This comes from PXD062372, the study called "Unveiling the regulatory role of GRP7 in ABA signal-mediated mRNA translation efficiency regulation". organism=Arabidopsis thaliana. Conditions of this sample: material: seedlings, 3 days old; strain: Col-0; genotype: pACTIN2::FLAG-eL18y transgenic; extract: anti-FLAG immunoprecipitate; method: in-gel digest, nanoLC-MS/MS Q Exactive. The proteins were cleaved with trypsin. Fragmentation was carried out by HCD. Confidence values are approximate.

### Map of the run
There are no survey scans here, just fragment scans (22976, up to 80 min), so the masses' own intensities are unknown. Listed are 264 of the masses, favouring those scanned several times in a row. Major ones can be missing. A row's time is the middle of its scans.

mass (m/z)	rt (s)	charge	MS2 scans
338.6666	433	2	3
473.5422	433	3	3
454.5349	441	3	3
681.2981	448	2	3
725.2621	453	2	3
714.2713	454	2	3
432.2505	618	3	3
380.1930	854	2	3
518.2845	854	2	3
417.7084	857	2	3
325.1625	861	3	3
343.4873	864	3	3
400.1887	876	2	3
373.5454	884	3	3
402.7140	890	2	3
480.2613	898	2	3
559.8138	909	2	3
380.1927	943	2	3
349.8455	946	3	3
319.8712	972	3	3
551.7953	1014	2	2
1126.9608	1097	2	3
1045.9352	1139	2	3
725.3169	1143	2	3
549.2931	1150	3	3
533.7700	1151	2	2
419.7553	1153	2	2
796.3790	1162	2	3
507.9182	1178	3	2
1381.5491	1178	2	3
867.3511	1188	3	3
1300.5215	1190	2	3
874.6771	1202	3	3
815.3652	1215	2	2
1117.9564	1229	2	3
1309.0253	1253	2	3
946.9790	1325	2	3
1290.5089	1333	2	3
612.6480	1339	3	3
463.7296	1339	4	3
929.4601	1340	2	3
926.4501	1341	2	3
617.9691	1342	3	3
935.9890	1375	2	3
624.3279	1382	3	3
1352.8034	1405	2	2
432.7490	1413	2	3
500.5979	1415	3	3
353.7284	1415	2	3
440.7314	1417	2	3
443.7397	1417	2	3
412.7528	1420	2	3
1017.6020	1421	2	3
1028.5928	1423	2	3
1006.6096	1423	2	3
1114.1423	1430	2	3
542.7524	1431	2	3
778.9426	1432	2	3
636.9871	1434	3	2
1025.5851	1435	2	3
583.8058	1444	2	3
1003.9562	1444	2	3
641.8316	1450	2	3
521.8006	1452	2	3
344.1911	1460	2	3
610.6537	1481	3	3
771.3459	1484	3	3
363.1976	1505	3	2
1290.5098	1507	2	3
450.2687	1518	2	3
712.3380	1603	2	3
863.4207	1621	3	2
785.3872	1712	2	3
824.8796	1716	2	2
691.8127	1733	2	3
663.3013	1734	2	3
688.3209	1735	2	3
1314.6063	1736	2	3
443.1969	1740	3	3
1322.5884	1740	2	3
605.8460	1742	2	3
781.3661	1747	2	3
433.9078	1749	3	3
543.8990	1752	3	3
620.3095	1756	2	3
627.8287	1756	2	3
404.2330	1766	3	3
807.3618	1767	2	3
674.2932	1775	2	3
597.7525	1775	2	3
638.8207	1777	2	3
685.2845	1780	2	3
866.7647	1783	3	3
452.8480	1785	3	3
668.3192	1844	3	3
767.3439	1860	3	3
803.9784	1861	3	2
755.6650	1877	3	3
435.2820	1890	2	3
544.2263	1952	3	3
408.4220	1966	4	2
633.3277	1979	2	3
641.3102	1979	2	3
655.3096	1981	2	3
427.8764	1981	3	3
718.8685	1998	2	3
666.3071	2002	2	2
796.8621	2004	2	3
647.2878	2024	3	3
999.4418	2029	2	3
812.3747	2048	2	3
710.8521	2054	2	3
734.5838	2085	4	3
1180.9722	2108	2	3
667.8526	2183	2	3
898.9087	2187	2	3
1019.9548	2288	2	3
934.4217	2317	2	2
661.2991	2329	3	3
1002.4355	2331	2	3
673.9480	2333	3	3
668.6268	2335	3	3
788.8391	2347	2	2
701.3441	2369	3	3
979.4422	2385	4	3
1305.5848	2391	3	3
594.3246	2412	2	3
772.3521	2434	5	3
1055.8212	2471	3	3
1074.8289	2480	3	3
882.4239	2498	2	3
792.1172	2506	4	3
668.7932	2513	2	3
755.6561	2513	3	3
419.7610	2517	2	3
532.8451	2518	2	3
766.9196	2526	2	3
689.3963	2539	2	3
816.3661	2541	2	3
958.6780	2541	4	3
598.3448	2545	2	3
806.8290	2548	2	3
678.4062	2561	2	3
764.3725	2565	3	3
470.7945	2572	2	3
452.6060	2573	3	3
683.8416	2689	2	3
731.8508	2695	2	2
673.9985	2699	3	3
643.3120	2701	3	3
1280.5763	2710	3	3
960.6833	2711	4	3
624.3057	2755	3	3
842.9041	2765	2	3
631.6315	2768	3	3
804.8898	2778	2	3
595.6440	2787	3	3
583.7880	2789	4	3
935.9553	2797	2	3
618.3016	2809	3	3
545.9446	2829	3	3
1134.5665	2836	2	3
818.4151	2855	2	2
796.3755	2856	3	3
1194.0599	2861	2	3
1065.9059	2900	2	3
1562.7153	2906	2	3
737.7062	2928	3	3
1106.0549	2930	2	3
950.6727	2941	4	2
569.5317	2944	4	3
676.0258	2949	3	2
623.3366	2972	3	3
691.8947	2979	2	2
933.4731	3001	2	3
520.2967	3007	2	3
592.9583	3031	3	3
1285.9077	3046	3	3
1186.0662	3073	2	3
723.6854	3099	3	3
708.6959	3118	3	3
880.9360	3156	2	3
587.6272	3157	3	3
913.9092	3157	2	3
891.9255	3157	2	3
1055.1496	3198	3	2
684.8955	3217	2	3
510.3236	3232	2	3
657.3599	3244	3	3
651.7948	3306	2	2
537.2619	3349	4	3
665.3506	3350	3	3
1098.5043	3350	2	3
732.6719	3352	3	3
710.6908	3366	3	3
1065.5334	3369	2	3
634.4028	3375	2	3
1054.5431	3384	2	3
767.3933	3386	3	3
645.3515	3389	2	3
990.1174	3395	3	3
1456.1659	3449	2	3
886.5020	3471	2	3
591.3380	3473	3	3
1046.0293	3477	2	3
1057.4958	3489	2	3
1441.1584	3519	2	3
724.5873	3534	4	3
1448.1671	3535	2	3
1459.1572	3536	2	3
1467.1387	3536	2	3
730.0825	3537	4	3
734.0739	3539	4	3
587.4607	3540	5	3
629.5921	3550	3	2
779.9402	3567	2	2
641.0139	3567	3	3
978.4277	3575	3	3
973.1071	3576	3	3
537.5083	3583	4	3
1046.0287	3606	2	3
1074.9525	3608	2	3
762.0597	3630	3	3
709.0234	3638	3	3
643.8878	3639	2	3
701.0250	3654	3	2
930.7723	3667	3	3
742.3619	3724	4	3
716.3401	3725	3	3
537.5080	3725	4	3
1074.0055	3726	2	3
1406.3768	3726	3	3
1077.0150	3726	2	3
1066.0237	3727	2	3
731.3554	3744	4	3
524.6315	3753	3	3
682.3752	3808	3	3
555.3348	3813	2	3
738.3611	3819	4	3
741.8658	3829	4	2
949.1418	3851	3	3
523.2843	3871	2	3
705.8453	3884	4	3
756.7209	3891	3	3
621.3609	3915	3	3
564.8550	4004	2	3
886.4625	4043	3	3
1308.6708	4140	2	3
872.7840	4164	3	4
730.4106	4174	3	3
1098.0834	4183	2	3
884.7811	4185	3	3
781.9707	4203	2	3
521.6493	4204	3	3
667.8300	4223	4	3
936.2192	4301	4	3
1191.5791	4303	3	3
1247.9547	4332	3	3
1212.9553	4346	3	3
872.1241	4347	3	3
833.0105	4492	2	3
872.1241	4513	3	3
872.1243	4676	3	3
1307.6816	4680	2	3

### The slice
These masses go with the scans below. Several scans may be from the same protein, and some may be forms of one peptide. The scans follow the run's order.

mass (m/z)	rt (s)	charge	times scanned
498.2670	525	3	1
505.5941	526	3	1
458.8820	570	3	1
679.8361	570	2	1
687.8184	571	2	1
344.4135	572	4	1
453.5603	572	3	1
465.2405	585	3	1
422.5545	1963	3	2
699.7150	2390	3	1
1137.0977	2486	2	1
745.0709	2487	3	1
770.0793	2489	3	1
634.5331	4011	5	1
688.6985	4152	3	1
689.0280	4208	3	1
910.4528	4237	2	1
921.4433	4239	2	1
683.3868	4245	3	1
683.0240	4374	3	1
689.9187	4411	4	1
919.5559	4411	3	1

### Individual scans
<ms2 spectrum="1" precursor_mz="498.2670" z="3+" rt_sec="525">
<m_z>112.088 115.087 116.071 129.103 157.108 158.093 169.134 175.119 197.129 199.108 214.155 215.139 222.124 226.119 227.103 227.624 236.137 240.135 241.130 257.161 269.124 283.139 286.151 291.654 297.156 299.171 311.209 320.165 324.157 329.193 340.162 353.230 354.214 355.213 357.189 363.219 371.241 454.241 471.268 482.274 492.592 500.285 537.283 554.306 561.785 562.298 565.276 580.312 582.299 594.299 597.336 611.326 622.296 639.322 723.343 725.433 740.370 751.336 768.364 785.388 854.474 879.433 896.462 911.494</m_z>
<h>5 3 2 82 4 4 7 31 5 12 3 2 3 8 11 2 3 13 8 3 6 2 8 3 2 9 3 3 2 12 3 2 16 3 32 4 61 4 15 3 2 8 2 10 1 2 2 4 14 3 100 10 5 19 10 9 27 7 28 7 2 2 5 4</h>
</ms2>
Putative peptide: REAPQGEKPEPVR [confident]
Protein: Small ribosomal subunit protein uS19u (RPS15A, Q08112)
Fragment ions:
| m/z | ion |
|---|---|
| 175.119 | y1+ +R |
| 371.241 | y3+ +PV |
| 500.285 | y4+ +E |
| 597.336 | y5+ +P |
| 299.171 | y5++ |
| 725.433 | y6+ +K |
| 363.219 | y6++ |
| 854.474 | y7+ +E |
| 911.494 | y8+ +G |
| 286.151 | b2+ +RE |
| 357.189 | b3+ +A |
| 454.241 | b4+ +P |
| 227.624 | b4++ |
| 582.299 | b5+ +Q |
| 291.654 | b5++ |
| 639.322 | b6+ +G |
| 320.165 | b6++ |
| 768.364 | b7+ +E |
| 896.462 | b8+ +K |
| 561.785 | b10++ +PE |
| 157.108 | y1-H2O+ |
| 158.093 | y1-NH3+ |
| 257.161 | y2-NH3+ |
| 353.230 | y3-H2O+ |
| 354.214 | y3-NH3+ |
| 482.274 | y4-H2O+ |
| 580.312 | y5-NH3+ |
| 269.124 | b2-NH3+ |
| 340.162 | b3-NH3+ |
| 565.276 | b5-NH3+ |
| 283.139 | b5-NH3++ |
| 622.296 | b6-NH3+ |
| 751.336 | b7-NH3+ |
| 879.433 | b8-NH3+ |
| 329.193 | a3+ |
| 554.306 | a5+ |
| 611.326 | a6+ |
| 740.370 | a7+ |
| 492.592 | precursor-NH3+++ |
| 169.134 | int PV-CO |
| 197.129 | int PV |
| 199.108 | int PE-CO |
| 226.119 | int PQ |
| 227.103 | int PE |
| 297.156 | int APQ |
| 324.157 | int PEP |
| 112.088 | imm R-NH3 |

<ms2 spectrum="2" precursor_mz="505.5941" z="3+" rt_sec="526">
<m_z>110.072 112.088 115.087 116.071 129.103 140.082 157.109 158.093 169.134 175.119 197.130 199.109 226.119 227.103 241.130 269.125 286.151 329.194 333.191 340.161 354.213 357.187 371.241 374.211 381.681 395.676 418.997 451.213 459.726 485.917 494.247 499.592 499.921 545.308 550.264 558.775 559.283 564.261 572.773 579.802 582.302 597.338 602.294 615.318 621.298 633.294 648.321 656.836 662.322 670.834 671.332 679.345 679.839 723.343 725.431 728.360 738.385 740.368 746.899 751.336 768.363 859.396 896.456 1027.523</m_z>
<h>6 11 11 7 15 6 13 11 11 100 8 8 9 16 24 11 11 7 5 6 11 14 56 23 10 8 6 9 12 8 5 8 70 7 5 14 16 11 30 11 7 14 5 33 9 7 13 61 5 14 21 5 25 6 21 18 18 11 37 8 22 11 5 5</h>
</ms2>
Against scan 1, the neutral mass is about 21.98 Da heavier. Recurring here: that scan's b2+, b3+, b5+, y1+, y3+, y5+ and y6+. Shifted by that mass, divided by the ion's charge: scan 1's b10++ to 572.773.
Putative peptide: REAPQGEKPEPVR, carrying a sodium ion in place of a proton (+21.982 Da) at an undetermined site [probable]
Protein: Small ribosomal subunit protein uS19u (RPS15A, Q08112)
Fragment ions:
| m/z | ion |
|---|---|
| 175.119 | y1+ +R |
| 371.241 | y3+ +PV |
| 597.338 | y5+ +PE |
| 725.431 | y6+ +K |
| 579.802 | y10++ |
| 615.318 | y11++ +A |
| 679.839 | y12++ +E |
| 286.151 | b2+ +RE |
| 357.187 | b3+ +A |
| 582.302 | b5+ +PQ |
| 395.676 | b7++ +GE(+21.98) |
| 459.726 | b8++ +K |
| 572.773 | b10++ +PE |
| 621.298 | b11++ +P |
| 670.834 | b12++ +V |
| 157.109 | y1-H2O+ |
| 158.093 | y1-NH3+ |
| 354.213 | y3-NH3+ |
| 671.332 | y12-NH3++ |
| 269.125 | b2-NH3+ |
| 340.161 | b3-NH3+ |
| 451.213 | b8-NH3++ |
| 564.261 | b10-NH3++ |
| 662.322 | b12-NH3++ |
| 329.194 | a3+ |
| 499.592 | precursor-H2O+++ |
| 499.921 | precursor-NH3+++ |
| 169.134 | int PV-CO |
| 197.130 | int PV |
| 199.109 | int PE-CO |
| 226.119 | int PQ |
| 227.103 | int PE |
| 112.088 | imm R-NH3 |

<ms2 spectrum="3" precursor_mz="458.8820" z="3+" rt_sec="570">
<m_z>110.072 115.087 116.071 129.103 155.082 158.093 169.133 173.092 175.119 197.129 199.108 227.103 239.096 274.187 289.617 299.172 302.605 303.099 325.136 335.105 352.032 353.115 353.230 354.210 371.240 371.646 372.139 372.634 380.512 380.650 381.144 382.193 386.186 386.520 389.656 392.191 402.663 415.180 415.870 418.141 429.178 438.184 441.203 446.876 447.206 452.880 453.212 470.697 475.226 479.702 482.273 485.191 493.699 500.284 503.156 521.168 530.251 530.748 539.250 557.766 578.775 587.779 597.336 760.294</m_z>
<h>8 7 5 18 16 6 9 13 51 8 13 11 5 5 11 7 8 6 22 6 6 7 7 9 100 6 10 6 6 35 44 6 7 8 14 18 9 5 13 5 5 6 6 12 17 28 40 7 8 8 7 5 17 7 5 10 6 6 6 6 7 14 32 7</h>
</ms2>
Relative to scan 1, the neutral mass is about 118.15 Da lighter. Recurring here: that scan's y1+, y3+, y4+, y5+ and y5++.
Putative peptide: EAPQGEKPEPVR and a calcium ion in place of two protons (+37.947 Da), position not fixed by the fragments [probable]
Protein: Small ribosomal subunit protein uS19u (RPS15A, Q08112)
Fragment ions:
| m/z | ion |
|---|---|
| 175.119 | y1+ +R |
| 274.187 | y2+ +V |
| 371.240 | y3+ +P |
| 500.284 | y4+ +E |
| 597.336 | y5+ +P |
| 299.172 | y5++ |
| 475.226 | y8++ +GE(+37.95)K |
| 539.250 | y9++ +Q |
| 587.779 | y10++ +P |
| 392.191 | y10+++ |
| 415.870 | y11+++ +A |
| 389.656 | b7++ |
| 438.184 | b8++ +P |
| 158.093 | y1-NH3+ |
| 353.230 | y3-H2O+ |
| 354.210 | y3-NH3+ |
| 482.273 | y4-H2O+ |
| 530.251 | y9-H2O++ |
| 578.775 | y10-H2O++ |
| 760.294 | b7-H2O+ |
| 380.650 | b7-H2O++ |
| 381.144 | b7-NH3++ |
| 429.178 | b8-H2O++ |
| 493.699 | b9-H2O++ |
| 173.092 | a2+ |
| 452.880 | precursor-H2O+++ |
| 453.212 | precursor-NH3+++ |
| 169.133 | int PV-CO |
| 197.129 | int PV |
| 199.108 | int PE-CO |
| 227.103 | int PE |
| 335.105 | int GE(+37.95)K-H2O |
| 353.115 | int GE(+37.95)K |
| 530.748 | y9-H2O++ isotope |

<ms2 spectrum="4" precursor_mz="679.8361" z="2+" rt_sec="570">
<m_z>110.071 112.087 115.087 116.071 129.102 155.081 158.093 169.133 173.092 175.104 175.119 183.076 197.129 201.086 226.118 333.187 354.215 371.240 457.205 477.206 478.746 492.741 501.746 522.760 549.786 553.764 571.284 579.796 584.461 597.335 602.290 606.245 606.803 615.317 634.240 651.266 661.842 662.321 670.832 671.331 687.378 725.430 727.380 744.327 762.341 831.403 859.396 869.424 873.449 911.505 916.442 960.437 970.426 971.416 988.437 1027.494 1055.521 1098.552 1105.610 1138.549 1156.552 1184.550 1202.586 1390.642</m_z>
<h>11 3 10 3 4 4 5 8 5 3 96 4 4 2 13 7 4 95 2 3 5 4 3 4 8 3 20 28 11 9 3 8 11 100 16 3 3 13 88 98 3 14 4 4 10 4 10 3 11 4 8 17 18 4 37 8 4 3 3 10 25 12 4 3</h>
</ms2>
Putative peptide: no confident match

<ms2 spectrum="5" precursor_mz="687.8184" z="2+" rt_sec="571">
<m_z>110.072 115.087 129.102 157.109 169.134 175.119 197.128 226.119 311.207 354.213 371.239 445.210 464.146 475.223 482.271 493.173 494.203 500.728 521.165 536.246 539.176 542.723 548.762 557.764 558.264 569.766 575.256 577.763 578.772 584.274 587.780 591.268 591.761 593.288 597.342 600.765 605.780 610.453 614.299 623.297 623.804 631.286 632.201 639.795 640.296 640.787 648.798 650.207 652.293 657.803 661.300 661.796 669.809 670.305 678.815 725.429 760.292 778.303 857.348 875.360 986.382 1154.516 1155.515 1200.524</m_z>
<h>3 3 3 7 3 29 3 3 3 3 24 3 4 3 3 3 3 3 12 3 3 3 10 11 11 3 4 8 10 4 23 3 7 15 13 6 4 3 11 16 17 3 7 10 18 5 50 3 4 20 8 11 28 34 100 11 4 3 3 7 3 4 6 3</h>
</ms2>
Putative peptide: none found

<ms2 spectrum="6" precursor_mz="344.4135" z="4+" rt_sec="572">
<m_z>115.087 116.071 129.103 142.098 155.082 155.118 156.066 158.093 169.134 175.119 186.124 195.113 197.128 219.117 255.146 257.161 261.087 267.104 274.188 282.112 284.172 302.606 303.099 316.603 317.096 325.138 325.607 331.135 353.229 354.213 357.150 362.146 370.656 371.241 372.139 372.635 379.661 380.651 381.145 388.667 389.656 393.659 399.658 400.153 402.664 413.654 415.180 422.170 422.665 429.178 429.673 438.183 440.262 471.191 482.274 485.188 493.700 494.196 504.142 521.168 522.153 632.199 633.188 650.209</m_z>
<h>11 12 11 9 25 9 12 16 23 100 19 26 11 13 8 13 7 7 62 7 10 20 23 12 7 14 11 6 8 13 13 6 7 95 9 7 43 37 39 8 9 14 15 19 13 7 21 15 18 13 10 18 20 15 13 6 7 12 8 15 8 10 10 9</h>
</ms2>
Same neutral mass as scan 3, at another charge and at about the same time. A modification may sit on another residue here, which would move the fragments between the two sites. Recurring here: that scan's b7++, b8++, y1+, y2+ and y3+.
Putative peptide: EAPQGEKPEPVR + a calcium ion in place of two protons (+37.947 Da) (site open) [probable]
Protein: Small ribosomal subunit protein uS19u (RPS15A, Q08112)
Fragment ions:
| m/z | ion |
|---|---|
| 175.119 | y1+ +R |
| 274.188 | y2+ +V |
| 371.241 | y3+ +P |
| 186.124 | y3++ |
| 521.168 | b5+ |
| 650.209 | b6+ +E |
| 389.656 | b7++ +K |
| 438.183 | b8++ +P |
| 158.093 | y1-NH3+ |
| 257.161 | y2-NH3+ |
| 353.229 | y3-H2O+ |
| 354.213 | y3-NH3+ |
| 482.274 | y4-H2O+ |
| 504.142 | b5-NH3+ |
| 632.199 | b6-H2O+ |
| 633.188 | b6-NH3+ |
| 380.651 | b7-H2O++ |
| 381.145 | b7-NH3++ |
| 429.178 | b8-H2O++ |
| 429.673 | b8-NH3++ |
| 493.700 | b9-H2O++ |
| 494.196 | b9-NH3++ |
| 169.134 | int PV-CO |
| 197.128 | int PV |

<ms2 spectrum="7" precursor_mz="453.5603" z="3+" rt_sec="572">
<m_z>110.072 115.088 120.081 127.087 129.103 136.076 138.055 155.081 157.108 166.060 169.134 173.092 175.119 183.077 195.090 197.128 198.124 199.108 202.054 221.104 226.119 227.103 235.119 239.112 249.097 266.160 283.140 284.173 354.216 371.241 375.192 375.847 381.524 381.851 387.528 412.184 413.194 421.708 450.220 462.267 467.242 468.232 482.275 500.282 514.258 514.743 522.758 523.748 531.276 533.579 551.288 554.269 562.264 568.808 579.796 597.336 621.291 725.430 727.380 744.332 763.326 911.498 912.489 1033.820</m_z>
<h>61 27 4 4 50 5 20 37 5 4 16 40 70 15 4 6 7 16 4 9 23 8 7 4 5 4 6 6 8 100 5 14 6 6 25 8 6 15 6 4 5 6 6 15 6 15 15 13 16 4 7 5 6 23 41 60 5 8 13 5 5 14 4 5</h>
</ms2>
Against scan 2, the neutral mass is about 156.10 Da lighter. Shared peaks include scan 2's y1+, y3+, y5+, y6+ and y10++.
Putative peptide: EAPQGEKPEPVR, carrying a sodium ion in place of a proton (+21.982 Da) at an undetermined site [probable]
Protein: Small ribosomal subunit protein uS19u (RPS15A, Q08112)
Fragment ions:
| m/z | ion |
|---|---|
| 175.119 | y1+ +R |
| 371.241 | y3+ +PV |
| 500.282 | y4+ +E |
| 597.336 | y5+ +P |
| 725.430 | y6+ +K |
| 467.242 | y8++ +GE(+21.98) |
| 531.276 | y9++ +Q |
| 579.796 | y10++ +P |
| 157.108 | y1-H2O+ |
| 354.216 | y3-NH3+ |
| 482.275 | y4-H2O+ |
| 522.758 | y9-NH3++ |
| 183.077 | b2-H2O+ |
| 744.332 | b7-H2O+ |
| 173.092 | a2+ |
| 169.134 | int PV-CO |
| 197.128 | int PV |
| 198.124 | int PQ-CO |
| 199.108 | int PE-CO |
| 226.119 | int PQ |
| 227.103 | int PE |
| 283.140 | int PQG |
| 562.264 | int PQGE(+21.98)K |

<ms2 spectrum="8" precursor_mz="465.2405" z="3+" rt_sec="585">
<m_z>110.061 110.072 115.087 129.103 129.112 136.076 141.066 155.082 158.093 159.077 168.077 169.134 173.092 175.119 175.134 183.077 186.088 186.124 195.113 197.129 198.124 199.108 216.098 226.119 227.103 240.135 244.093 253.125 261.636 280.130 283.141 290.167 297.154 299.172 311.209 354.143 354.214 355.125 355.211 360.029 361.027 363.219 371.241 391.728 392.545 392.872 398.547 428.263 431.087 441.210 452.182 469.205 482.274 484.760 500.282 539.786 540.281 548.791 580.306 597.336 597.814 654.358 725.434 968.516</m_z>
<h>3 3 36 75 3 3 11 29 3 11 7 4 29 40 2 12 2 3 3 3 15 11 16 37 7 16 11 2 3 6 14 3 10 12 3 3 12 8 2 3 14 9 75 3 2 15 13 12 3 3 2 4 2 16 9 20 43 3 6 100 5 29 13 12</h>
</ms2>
Compared with scan 6, this peptide measures about 19.07 Da heavier. The peaks in common include scan 6's y1+, y3+ and y3++.
Putative peptide: EAPQGE(+57.02)KPEPVR [likely]
Protein: Small ribosomal subunit protein uS19u (RPS15A, Q08112), if the peptide is right
Fragment ions:
| m/z | ion |
|---|---|
| 175.119 | y1+ +R |
| 371.241 | y3+ +PV |
| 186.124 | y3++ |
| 500.282 | y4+ +E |
| 597.336 | y5+ +P |
| 299.172 | y5++ |
| 725.434 | y6+ +K |
| 363.219 | y6++ |
| 968.516 | y8+ +GE(+57.02) |
| 484.760 | y8++ |
| 548.791 | y9++ +Q |
| 398.547 | y10+++ +P |
| 158.093 | y1-NH3+ |
| 354.214 | y3-NH3+ |
| 482.274 | y4-H2O+ |
| 580.306 | y5-NH3+ |
| 290.167 | y5-H2O++ |
| 539.786 | y9-H2O++ |
| 540.281 | y9-NH3++ |
| 183.077 | b2-H2O+ |
| 280.130 | b3-H2O+ |
| 173.092 | a2+ |
| 169.134 | int PV-CO |
| 186.088 | int QG |
| 197.129 | int PV |
| 198.124 | int PQ-CO |
| 199.108 | int PE-CO |
| 216.098 | int GE(+57.02)-CO |
| 226.119 | int PQ |
| 227.103 | int PE |
| 244.093 | int GE(+57.02) |
| 283.141 | int PQG |
| 297.154 | int APQ |
| 469.205 | int PQGE(+57.02) |
| 129.112 | imm R |

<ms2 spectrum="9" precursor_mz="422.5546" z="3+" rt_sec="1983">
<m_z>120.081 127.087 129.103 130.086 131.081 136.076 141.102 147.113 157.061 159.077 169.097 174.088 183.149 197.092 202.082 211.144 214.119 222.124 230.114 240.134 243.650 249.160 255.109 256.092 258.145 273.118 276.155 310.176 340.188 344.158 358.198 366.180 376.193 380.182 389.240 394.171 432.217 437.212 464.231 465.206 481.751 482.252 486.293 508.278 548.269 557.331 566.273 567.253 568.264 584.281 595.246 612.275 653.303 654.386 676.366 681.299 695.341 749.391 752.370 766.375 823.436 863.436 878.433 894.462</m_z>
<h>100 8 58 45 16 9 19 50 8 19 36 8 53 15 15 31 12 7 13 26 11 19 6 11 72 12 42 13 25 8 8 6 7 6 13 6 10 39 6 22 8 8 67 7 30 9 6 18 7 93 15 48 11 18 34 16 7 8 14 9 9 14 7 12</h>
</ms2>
Putative peptide: no confident match

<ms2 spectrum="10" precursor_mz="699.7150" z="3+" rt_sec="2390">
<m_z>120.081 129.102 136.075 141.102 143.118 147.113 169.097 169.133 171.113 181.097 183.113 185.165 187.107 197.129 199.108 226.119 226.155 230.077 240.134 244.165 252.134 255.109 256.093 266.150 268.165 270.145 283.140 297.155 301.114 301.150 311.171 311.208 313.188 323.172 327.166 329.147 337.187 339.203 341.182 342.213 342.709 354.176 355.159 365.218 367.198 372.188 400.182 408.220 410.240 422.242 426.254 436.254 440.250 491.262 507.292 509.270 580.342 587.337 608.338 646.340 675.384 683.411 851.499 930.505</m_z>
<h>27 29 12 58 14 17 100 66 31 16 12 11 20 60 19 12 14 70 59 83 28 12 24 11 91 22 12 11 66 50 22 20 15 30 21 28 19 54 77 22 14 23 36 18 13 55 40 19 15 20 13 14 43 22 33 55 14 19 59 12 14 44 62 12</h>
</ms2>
Putative peptide: GGDVAPVAAPAPAATPAPTAAVPK [probable]
Protein: Large ribosomal subunit protein eL19x (RPL19A, Q9SRX2)
Fragment ions:
| m/z | ion |
|---|---|
| 147.113 | y1+ +K |
| 244.165 | y2+ +P |
| 683.411 | y7+ |
| 851.499 | y9+ +PA |
| 426.254 | y9++ |
| 230.077 | b3+ +GGD |
| 329.147 | b4+ +V |
| 400.182 | b5+ +A |
| 129.102 | y1-H2O+ |
| 226.155 | y2-H2O+ |
| 587.337 | y13-H2O++ |
| 301.150 | a4+ |
| 372.188 | a5+ |

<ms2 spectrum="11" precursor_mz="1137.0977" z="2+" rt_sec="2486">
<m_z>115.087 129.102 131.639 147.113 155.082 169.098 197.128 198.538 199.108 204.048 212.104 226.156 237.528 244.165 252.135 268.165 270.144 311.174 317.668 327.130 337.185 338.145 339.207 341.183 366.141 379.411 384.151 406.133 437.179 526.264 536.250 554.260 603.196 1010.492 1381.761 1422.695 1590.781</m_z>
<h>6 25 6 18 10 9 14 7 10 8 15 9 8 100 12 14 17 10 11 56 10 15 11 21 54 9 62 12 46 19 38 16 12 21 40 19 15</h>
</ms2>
Putative peptide: no peptide assigned

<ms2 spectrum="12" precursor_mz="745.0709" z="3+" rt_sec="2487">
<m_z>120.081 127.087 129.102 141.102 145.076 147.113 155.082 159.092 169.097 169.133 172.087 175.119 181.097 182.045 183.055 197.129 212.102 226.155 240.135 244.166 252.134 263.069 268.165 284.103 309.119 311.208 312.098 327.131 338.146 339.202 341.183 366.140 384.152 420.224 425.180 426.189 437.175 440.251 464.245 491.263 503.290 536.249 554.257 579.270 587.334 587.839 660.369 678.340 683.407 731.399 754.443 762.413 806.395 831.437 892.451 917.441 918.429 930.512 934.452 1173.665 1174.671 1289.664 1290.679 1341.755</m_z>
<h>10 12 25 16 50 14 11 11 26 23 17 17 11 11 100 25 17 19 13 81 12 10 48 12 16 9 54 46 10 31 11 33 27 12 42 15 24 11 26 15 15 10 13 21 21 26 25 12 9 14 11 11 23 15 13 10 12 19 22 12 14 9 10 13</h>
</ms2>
Putative peptide: GPGGDVAPVAAPAPAAT(-18.01)PAPTAAVPK [unlikely]
Protein: Large ribosomal subunit protein eL19x (RPL19A, Q9SRX2), if the peptide is right
Fragment ions:
| m/z | ion |
|---|---|
| 147.113 | y1+ +K |
| 244.166 | y2+ +P |
| 683.407 | y7+ |
| 754.443 | y8+ +A |
| 503.290 | y11++ +AT(-18.01)P |
| 1173.665 | y13+ +PA |
| 587.334 | y13++ |
| 1341.755 | y15+ +PA |
| 155.082 | b2+ +GP |
| 212.102 | b3+ +G |
| 384.152 | b5+ +GD |
| 554.257 | b7+ +VA |
| 892.451 | b11+ |
| 129.102 | y1-H2O+ |
| 226.155 | y2-H2O+ |
| 366.140 | b5-H2O+ |
| 536.249 | b7-H2O+ |
| 127.087 | a2+ |
| 240.135 | int AAP |
| 252.134 | int AT(-18.01)P |
| 268.165 | int VAP |
| 327.131 | int PGGD |
| 339.202 | int APVA |
| 341.183 | int APTA |
| 420.224 | int PAAT(-18.01)P |
| 440.251 | int PTAAV |
| 491.263 | int PAPAAT(-18.01) |
| 587.839 | y13++ isotope |
| 1174.671 | y13+ isotope |

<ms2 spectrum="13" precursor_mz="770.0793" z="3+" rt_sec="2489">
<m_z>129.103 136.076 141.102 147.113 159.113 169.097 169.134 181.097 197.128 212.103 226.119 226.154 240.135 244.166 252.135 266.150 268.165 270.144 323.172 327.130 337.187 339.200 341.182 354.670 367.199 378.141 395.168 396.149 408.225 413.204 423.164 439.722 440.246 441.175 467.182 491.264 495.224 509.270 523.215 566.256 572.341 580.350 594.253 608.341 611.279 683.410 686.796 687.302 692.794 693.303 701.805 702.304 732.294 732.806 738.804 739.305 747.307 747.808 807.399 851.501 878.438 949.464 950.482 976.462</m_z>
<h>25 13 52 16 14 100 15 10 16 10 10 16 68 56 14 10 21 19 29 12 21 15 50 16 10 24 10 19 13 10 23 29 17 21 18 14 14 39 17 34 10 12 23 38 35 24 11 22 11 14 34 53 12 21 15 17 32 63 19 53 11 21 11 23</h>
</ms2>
Putative peptide: GPGGD(+57.02)VAPVAAPAPAATPAPTAAVPK [unlikely]
Protein: Large ribosomal subunit protein eL19x (RPL19A, Q9SRX2), if the peptide is right
Fragment ions:
| m/z | ion |
|---|---|
| 147.113 | y1+ +K |
| 244.166 | y2+ +P |
| 683.410 | y7+ |
| 851.501 | y9+ +PA |
| 212.103 | b3+ +GPG |
| 441.175 | b5+ +GD(+57.02) |
| 611.279 | b7+ +VA |
| 807.399 | b9+ +PV |
| 878.438 | b10+ +A |
| 129.103 | y1-H2O+ |
| 226.154 | y2-H2O+ |
| 423.164 | b5-H2O+ |

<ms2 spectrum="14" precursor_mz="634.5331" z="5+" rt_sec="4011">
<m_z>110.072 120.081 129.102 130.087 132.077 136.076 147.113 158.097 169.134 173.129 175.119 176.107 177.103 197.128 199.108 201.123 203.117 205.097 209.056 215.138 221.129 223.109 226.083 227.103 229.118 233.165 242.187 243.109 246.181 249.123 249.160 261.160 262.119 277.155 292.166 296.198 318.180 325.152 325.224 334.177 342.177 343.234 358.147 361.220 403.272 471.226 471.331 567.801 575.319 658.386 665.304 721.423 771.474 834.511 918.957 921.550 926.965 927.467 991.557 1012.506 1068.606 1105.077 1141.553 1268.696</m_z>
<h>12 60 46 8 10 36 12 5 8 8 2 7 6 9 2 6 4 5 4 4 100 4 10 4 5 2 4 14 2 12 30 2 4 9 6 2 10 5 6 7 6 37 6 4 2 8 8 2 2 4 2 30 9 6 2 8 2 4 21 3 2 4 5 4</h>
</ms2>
Putative peptide: TFNQVEIKPEMIGHYLAEFSISYKPVK [probable]
Protein: Small ribosomal subunit protein uS19u (RPS15A, Q08112) (or a close relative)
Fragment ions:
| m/z | ion |
|---|---|
| 147.113 | y1+ +K |
| 246.181 | y2+ +V |
| 343.234 | y3+ +P |
| 471.331 | y4+ +K |
| 721.423 | y6+ +SY |
| 361.220 | y6++ |
| 834.511 | y7+ +I |
| 921.550 | y8+ +S |
| 1068.606 | y9+ +F |
| 1268.696 | y11+ +AE |
| 1105.077 | y19++ |
| 249.123 | b2+ +TF |
| 129.102 | y1-H2O+ |
| 130.087 | y1-NH3+ |
| 325.224 | y3-H2O+ |
| 221.129 | a2+ |
| 169.134 | int PV-CO |
| 173.129 | int SI-CO |
| 197.128 | int PV |
| 199.108 | int PE-CO |
| 201.123 | int SI |
| 227.103 | int PE |
| 229.118 | int VE |
| 242.187 | int IK |
| 243.109 | int NQ |
| 262.119 | int FN |
| 292.166 | int YK |
| 342.177 | int NQV |
| 471.226 | int PEMI |
| 110.072 | imm H |
| 120.081 | imm F |
| 136.076 | imm Y |
Likely co-fragmented peptide: YLGYLEQLLR/2 at m/z 634.36, with y1+ 175.119, b2+ 277.155, b3+ 334.177, y5+ 658.386, y6+ 771.474, y8+ 991.557

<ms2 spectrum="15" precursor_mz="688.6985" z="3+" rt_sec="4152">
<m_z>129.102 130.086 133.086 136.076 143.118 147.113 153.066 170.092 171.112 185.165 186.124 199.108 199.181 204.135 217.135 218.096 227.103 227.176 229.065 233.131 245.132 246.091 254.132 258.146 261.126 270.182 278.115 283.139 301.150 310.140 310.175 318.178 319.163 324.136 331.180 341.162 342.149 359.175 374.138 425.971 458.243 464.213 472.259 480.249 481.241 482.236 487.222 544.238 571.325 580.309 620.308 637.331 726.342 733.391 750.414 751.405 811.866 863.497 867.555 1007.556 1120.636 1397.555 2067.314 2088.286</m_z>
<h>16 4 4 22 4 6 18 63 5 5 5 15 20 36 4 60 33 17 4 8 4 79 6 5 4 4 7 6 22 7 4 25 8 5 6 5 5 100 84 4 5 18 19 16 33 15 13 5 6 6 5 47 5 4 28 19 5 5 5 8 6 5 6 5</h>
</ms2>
Putative peptide: NMIIVPEM(+15.99)IGSIIGVYNGK [confident]
Protein: Small ribosomal subunit protein uS19u (RPS15A, Q08112) (or a close relative)
Fragment ions:
| m/z | ion |
|---|---|
| 147.113 | y1+ +K |
| 204.135 | y2+ +G |
| 318.178 | y3+ +N |
| 481.241 | y4+ +Y |
| 580.309 | y5+ +V |
| 637.331 | y6+ +G |
| 750.414 | y7+ +I |
| 863.497 | y8+ +I |
| 1007.556 | y10+ +GS |
| 1120.636 | y11+ +I |
| 246.091 | b2+ +NM |
| 359.175 | b3+ +I |
| 472.259 | b4+ +I |
| 571.325 | b5+ +V |
| 129.102 | y1-H2O+ |
| 130.086 | y1-NH3+ |
| 186.124 | y2-H2O+ |
| 301.150 | y3-NH3+ |
| 464.213 | y4-NH3+ |
| 620.308 | y6-NH3+ |
| 733.391 | y7-NH3+ |
| 229.065 | b2-NH3+ |
| 341.162 | b3-H2O+ |
| 342.149 | b3-NH3+ |
| 218.096 | a2+ |
| 331.180 | a3+ |
| 143.118 | int IG-CO |
| 171.112 | int IG |
| 199.108 | int PE-CO |
| 199.181 | int II-CO |
| 217.135 | int MI-CO |
| 227.103 | int PE |
| 227.176 | int II |
| 233.131 | int M(+15.99)I-CO |
| 245.132 | int MI |
| 258.146 | int IGS |
| 261.126 | int M(+15.99)I |
| 270.182 | int IGV |
| 278.115 | int YN |
| 374.138 | int PEM(+15.99) |
| 487.222 | int PEM(+15.99)I |
| 136.076 | imm Y |

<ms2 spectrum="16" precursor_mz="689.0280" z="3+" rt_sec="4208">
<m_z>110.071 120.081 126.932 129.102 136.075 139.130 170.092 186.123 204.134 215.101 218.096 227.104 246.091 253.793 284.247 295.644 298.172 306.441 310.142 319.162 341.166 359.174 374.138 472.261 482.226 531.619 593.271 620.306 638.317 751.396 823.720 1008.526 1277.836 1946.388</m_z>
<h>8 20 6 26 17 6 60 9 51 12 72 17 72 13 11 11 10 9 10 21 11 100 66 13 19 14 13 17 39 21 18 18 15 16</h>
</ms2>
Against scan 15, the neutral mass is about 0.99 Da heavier. Shared peaks include that scan's b2+, b3+, b4+ and y2+. Shifted by that mass: that scan's y3+ to 319.162, y4+ to 482.226, y6+ to 638.317, y7+ to 751.396, y10+ to 1008.526.
Putative peptide: NMIIVPEM(+15.99)IGSIIGVYN(+0.98)GK [confident]
Protein: Small ribosomal subunit protein uS19u (RPS15A, Q08112) (or a close relative)
Fragment ions:
| m/z | ion |
|---|---|
| 204.134 | y2+ +GK |
| 319.162 | y3+ +N(+0.98) |
| 482.226 | y4+ +Y |
| 638.317 | y6+ +GV |
| 751.396 | y7+ +I |
| 1008.526 | y10+ +GSI |
| 246.091 | b2+ +NM |
| 359.174 | b3+ +I |
| 472.261 | b4+ +I |
| 129.102 | y1-H2O+ |
| 186.123 | y2-H2O+ |
| 341.166 | b3-H2O+ |
| 218.096 | a2+ |
| 227.104 | int PE |
| 374.138 | int PEM(+15.99) |
| 136.075 | imm Y |

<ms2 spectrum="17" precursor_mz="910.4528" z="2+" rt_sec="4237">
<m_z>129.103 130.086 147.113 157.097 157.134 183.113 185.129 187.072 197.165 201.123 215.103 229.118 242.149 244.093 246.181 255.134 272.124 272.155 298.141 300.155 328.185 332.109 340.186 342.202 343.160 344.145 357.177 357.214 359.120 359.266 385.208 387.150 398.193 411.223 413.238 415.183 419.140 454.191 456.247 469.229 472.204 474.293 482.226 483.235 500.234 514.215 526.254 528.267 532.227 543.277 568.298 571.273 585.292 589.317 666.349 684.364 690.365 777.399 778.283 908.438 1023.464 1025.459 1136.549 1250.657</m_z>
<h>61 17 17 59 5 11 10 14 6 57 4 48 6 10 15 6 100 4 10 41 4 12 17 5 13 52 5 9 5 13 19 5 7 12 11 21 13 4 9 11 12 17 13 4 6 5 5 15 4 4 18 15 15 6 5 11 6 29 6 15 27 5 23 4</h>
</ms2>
Putative peptide: GVDLDALLDMSTDDLVK [confident]
Protein: Small ribosomal subunit protein uS19u (RPS15A, Q08112) (or a close relative)
Fragment ions:
| m/z | ion |
|---|---|
| 147.113 | y1+ +K |
| 246.181 | y2+ +V |
| 359.266 | y3+ +L |
| 474.293 | y4+ +D |
| 589.317 | y5+ +D |
| 690.365 | y6+ +T |
| 777.399 | y7+ +S |
| 908.438 | y8+ +M |
| 1023.464 | y9+ +D |
| 1136.549 | y10+ +L |
| 157.097 | b2+ +GV |
| 272.124 | b3+ +D |
| 385.208 | b4+ +L |
| 500.234 | b5+ +D |
| 571.273 | b6+ +A |
| 684.364 | b7+ +L |
| 130.086 | y1-NH3+ |
| 482.226 | b5-H2O+ |
| 666.349 | b7-H2O+ |
| 129.103 | a2+ |
| 357.214 | a4+ |
| 543.277 | a6+ |
| 157.134 | int AL-CO |
| 185.129 | int AL |
| 187.072 | int DA |
| 201.123 | int DL-CO |
| 215.103 | int VD |
| 229.118 | int DL |
| 300.155 | int LDA |
| 328.185 | int VDL |
| 332.109 | int TDD |
| 342.202 | int LLD |
| 344.145 | int DLD |
| 413.238 | int LDAL |
| 415.183 | int DLDA |
| 419.140 | int STDD |

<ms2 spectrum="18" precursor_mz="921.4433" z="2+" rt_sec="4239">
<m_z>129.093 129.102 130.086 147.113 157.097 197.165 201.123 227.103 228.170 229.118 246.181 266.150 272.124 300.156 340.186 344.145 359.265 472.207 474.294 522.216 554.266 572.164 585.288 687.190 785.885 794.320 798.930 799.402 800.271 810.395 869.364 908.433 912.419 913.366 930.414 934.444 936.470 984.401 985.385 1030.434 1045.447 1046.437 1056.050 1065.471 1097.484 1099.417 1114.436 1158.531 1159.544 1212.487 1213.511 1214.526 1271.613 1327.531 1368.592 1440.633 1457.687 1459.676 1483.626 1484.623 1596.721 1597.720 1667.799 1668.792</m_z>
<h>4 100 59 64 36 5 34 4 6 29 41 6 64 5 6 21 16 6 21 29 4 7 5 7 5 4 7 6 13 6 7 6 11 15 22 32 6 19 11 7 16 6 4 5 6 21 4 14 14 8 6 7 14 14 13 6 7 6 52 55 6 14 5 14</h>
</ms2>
Compared with scan 17, the neutral mass is about 21.98 Da heavier. Recurring here: scan 17's b2+, b3+, y1+, y2+, y3+, y4+ and y8+. Moved by the same mass: scan 17's y9+ to 1045.447, y10+ to 1158.531.
Putative peptide: GVDLDALLDMSTDDLVK, carrying a sodium ion in place of a proton (+21.982 Da) at an undetermined site [probable]
Protein: Small ribosomal subunit protein uS19u (RPS15A, Q08112) (or a close relative)
Fragment ions:
| m/z | ion |
|---|---|
| 147.113 | y1+ +K |
| 246.181 | y2+ +V |
| 359.265 | y3+ +L |
| 474.294 | y4+ +D |
| 908.433 | y8+ |
| 1045.447 | y9+ +D(+21.98) |
| 1158.531 | y10+ +L |
| 1271.613 | y11+ +L |
| 1457.687 | y13+ +DA |
| 785.885 | y14++ +L |
| 157.097 | b2+ +GV |
| 272.124 | b3+ +D |
| 934.444 | b9+ |
| 1368.592 | b13+ |
| 1483.626 | b14+ +D |
| 1596.721 | b15+ +L |
| 130.086 | y1-NH3+ |
| 228.170 | y2-H2O+ |
| 129.102 | a2+ |
| 201.123 | int DL-CO |
| 229.118 | int DL |
| 300.156 | int LDA |
| 344.145 | int DLD |
| 1159.544 | y10+ isotope |
| 1484.623 | b14+ isotope |

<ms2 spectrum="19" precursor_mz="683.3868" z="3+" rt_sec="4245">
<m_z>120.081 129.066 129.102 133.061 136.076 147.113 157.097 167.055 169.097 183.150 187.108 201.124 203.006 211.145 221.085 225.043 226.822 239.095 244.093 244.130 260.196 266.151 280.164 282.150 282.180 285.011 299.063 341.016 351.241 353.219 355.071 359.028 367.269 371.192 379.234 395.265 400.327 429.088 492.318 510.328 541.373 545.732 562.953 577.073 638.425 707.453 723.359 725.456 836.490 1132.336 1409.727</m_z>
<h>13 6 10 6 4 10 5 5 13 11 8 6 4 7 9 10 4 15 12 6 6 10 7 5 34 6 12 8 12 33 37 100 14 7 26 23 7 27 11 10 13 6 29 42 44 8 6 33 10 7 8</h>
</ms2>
Putative peptide: APIAILGAEIDQMSPPALLK [confident]
Protein: Dienelactone hydrolase domain-containing protein (At3g23600, A0A654FBX6)
Fragment ions:
| m/z | ion |
|---|---|
| 147.113 | y1+ +K |
| 260.196 | y2+ +L |
| 541.373 | y5+ +PAL |
| 638.425 | y6+ +P |
| 725.456 | y7+ +S |
| 169.097 | b2+ +AP |
| 282.180 | b3+ +I |
| 353.219 | b4+ +A |
| 707.453 | b8+ |
| 836.490 | b9+ +E |
| 129.102 | y1-H2O+ |
| 266.151 | int PPA |
| 371.192 | int LGAE |
| 379.234 | int PPAL |
| 395.265 | int PIAI |
| 492.318 | int PPALL |

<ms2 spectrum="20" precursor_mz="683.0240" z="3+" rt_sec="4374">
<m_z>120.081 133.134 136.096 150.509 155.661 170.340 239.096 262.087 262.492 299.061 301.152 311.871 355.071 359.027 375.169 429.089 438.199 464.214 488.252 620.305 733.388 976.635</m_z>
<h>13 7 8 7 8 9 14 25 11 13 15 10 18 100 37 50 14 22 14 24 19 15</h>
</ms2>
Putative peptide: NM(+15.99)IIVPEMIGSIIGVYN(-17.03)GK [possible]
Protein: Small ribosomal subunit protein uS19u (RPS15A, Q08112) (or a close relative), if the peptide is right
Fragment ions:
| m/z | ion |
|---|---|
| 301.152 | y3+ +N(-17.03)GK |
| 464.214 | y4+ +Y |
| 620.305 | y6+ +GV |
| 733.388 | y7+ +I |
| 262.087 | b2+ +NM(+15.99) |
| 375.169 | b3+ +I |
| 488.252 | b4+ +I |

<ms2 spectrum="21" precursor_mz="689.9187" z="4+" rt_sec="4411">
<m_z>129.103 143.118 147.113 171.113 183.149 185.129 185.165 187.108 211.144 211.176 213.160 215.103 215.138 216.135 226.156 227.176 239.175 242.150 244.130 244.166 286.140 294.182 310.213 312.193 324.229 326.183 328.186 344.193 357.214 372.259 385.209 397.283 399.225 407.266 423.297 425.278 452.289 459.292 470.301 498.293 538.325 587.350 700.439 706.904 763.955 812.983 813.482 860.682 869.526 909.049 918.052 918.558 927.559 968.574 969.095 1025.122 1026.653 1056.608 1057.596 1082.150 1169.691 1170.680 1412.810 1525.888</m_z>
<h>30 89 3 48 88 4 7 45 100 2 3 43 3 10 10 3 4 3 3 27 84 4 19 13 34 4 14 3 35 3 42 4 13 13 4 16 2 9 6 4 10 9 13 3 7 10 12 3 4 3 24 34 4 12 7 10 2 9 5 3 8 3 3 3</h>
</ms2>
Putative peptide: AVDVIPLLTPIVLDKIEQVIQSKPK [confident]
Protein: Probable voltage-gated potassium channel subunit beta (KAB1, O23016)
Fragment ions:
| m/z | ion |
|---|---|
| 147.113 | y1+ +K |
| 244.166 | y2+ +P |
| 372.259 | y3+ +K |
| 459.292 | y4+ +S |
| 587.350 | y5+ +Q |
| 294.182 | y5++ |
| 700.439 | y6+ +I |
| 927.559 | y8+ +QV |
| 1056.608 | y9+ +E |
| 1169.691 | y10+ +I |
| 1412.810 | y12+ +DK |
| 706.904 | y12++ |
| 1525.888 | y13+ +L |
| 812.983 | y14++ +V |
| 869.526 | y15++ +I |
| 918.052 | y16++ +P |
| 968.574 | y17++ +T |
| 1025.122 | y18++ +L |
| 171.113 | b2+ +AV |
| 286.140 | b3+ +D |
| 385.209 | b4+ +V |
| 498.293 | b5+ +I |
| 129.103 | y1-H2O+ |
| 226.156 | y2-H2O+ |
| 909.049 | y16-H2O++ |
| 143.118 | a2+ |
| 357.214 | a4+ |
| 183.149 | int IP-CO |
| 185.165 | int VI-CO |
| 187.108 | int VD-CO |
| 211.144 | int IP |
| 213.160 | int VI |
| 215.103 | int VD |
| 215.138 | int LT |
| 216.135 | int SK |
| 227.176 | int LL |
| 242.150 | int IQ |
| 244.130 | int DK |
| 310.213 | int VIP |
| 312.193 | int LTP |
| 324.229 | int IPL |
| 326.183 | int QSK-H2O |
| 328.186 | int DVI |
| 344.193 | int QSK |
| 423.297 | int VIPL |
| 425.278 | int PLLT |
| 538.325 | int PIVLD |
| 813.482 | y14++ isotope |
| 918.558 | y16++ isotope |

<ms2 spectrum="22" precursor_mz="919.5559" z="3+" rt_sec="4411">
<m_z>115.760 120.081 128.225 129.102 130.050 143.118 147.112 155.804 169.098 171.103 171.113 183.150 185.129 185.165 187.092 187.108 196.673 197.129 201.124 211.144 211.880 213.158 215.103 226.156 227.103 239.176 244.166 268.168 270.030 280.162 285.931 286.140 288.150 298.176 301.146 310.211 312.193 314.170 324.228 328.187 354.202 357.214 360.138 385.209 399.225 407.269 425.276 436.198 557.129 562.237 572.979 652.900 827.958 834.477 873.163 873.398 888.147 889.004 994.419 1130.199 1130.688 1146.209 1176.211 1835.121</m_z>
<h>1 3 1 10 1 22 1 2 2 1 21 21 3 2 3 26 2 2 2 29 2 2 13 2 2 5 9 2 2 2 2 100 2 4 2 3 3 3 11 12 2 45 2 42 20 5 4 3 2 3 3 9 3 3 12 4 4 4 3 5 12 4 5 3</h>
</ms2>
The same neutral mass as scan 21, in a different charge state and at about the same time. Shared peaks include that scan's b2+, b3+, b4+, y1+ and y2+.
Putative peptide: AVDVIPLLTPIVLDKIEQVIQSKPK [probable]
Protein: Probable voltage-gated potassium channel subunit beta (KAB1, O23016)
Fragment ions:
| m/z | ion |
|---|---|
| 147.112 | y1+ +K |
| 244.166 | y2+ +P |
| 1130.199 | y20++ |
| 171.113 | b2+ +AV |
| 286.140 | b3+ +D |
| 385.209 | b4+ +V |
| 129.102 | y1-H2O+ |
| 226.156 | y2-H2O+ |
| 143.118 | a2+ |
| 357.214 | a4+ |
| 310.211 | int VIP |
| 312.193 | int LTP |
| 314.170 | int VDV |
| 324.228 | int IPL |
| 328.187 | int DVI |
| 425.276 | int PLLT |

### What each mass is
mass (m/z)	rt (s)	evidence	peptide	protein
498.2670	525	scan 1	REAPQGEKPEPVR	RPS15A
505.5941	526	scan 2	REAPQGEKPEPVR plus a sodium ion in place of a proton (+21.982 Da), site not determined	RPS15A
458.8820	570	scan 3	EAPQGEKPEPVR + a calcium ion in place of two protons (+37.947 Da) (site open)	RPS15A
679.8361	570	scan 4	unknown	-
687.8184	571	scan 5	unknown	-
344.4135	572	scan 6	EAPQGEKPEPVR plus a calcium ion in place of two protons (+37.947 Da), site not determined	RPS15A
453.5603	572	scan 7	EAPQGEKPEPVR and a sodium ion in place of a proton (+21.982 Da), position not fixed by the fragments	RPS15A
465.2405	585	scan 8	EAPQGE(+57.02)KPEPVR (uncertain)	RPS15A, if the peptide is right
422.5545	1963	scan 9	unknown	-
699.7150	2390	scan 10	GGDVAPVAAPAPAATPAPTAAVPK	RPL19A
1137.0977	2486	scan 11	unknown	-
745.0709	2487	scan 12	GPGGDVAPVAAPAPAAT(-18.01)PAPTAAVPK (only a guess)	RPL19A, if the peptide is right
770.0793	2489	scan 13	GPGGD(+57.02)VAPVAAPAPAATPAPTAAVPK (only a guess)	RPL19A, if the peptide is right
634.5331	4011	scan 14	TFNQVEIKPEMIGHYLAEFSISYKPVK	RPS15A (or a close relative)
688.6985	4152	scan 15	NMIIVPEM(+15.99)IGSIIGVYNGK	RPS15A (or a close relative)
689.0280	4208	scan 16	NMIIVPEM(+15.99)IGSIIGVYN(+0.98)GK	RPS15A (or a close relative)
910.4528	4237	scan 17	GVDLDALLDMSTDDLVK	RPS15A (or a close relative)
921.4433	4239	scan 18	GVDLDALLDMSTDDLVK with a sodium ion in place of a proton (+21.982 Da) (unlocalised)	RPS15A (or a close relative)
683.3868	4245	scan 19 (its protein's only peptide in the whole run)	APIAILGAEIDQMSPPALLK	Dienelactone hydrolase domain-containing protein (A0A654FBX6) (rests on one peptide)
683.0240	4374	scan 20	NM(+15.99)IIVPEMIGSIIGVYN(-17.03)GK (only a guess)	RPS15A (or a close relative), if the peptide is right
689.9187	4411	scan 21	AVDVIPLLTPIVLDKIEQVIQSKPK	KAB1
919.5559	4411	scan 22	AVDVIPLLTPIVLDKIEQVIQSKPK	KAB1

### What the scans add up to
- Scans 1, 2, 3, 6, 7, 14, 15, 16, 17 and 18: 5 peptides of Small ribosomal subunit protein uS19u (RPS15A, Q08112). These scans cover residues 26-42, 72-84 and 89-134 of its 152 residues. 3 of the peptides could also come from a close relative. Scans 8 and 20 may belong here too.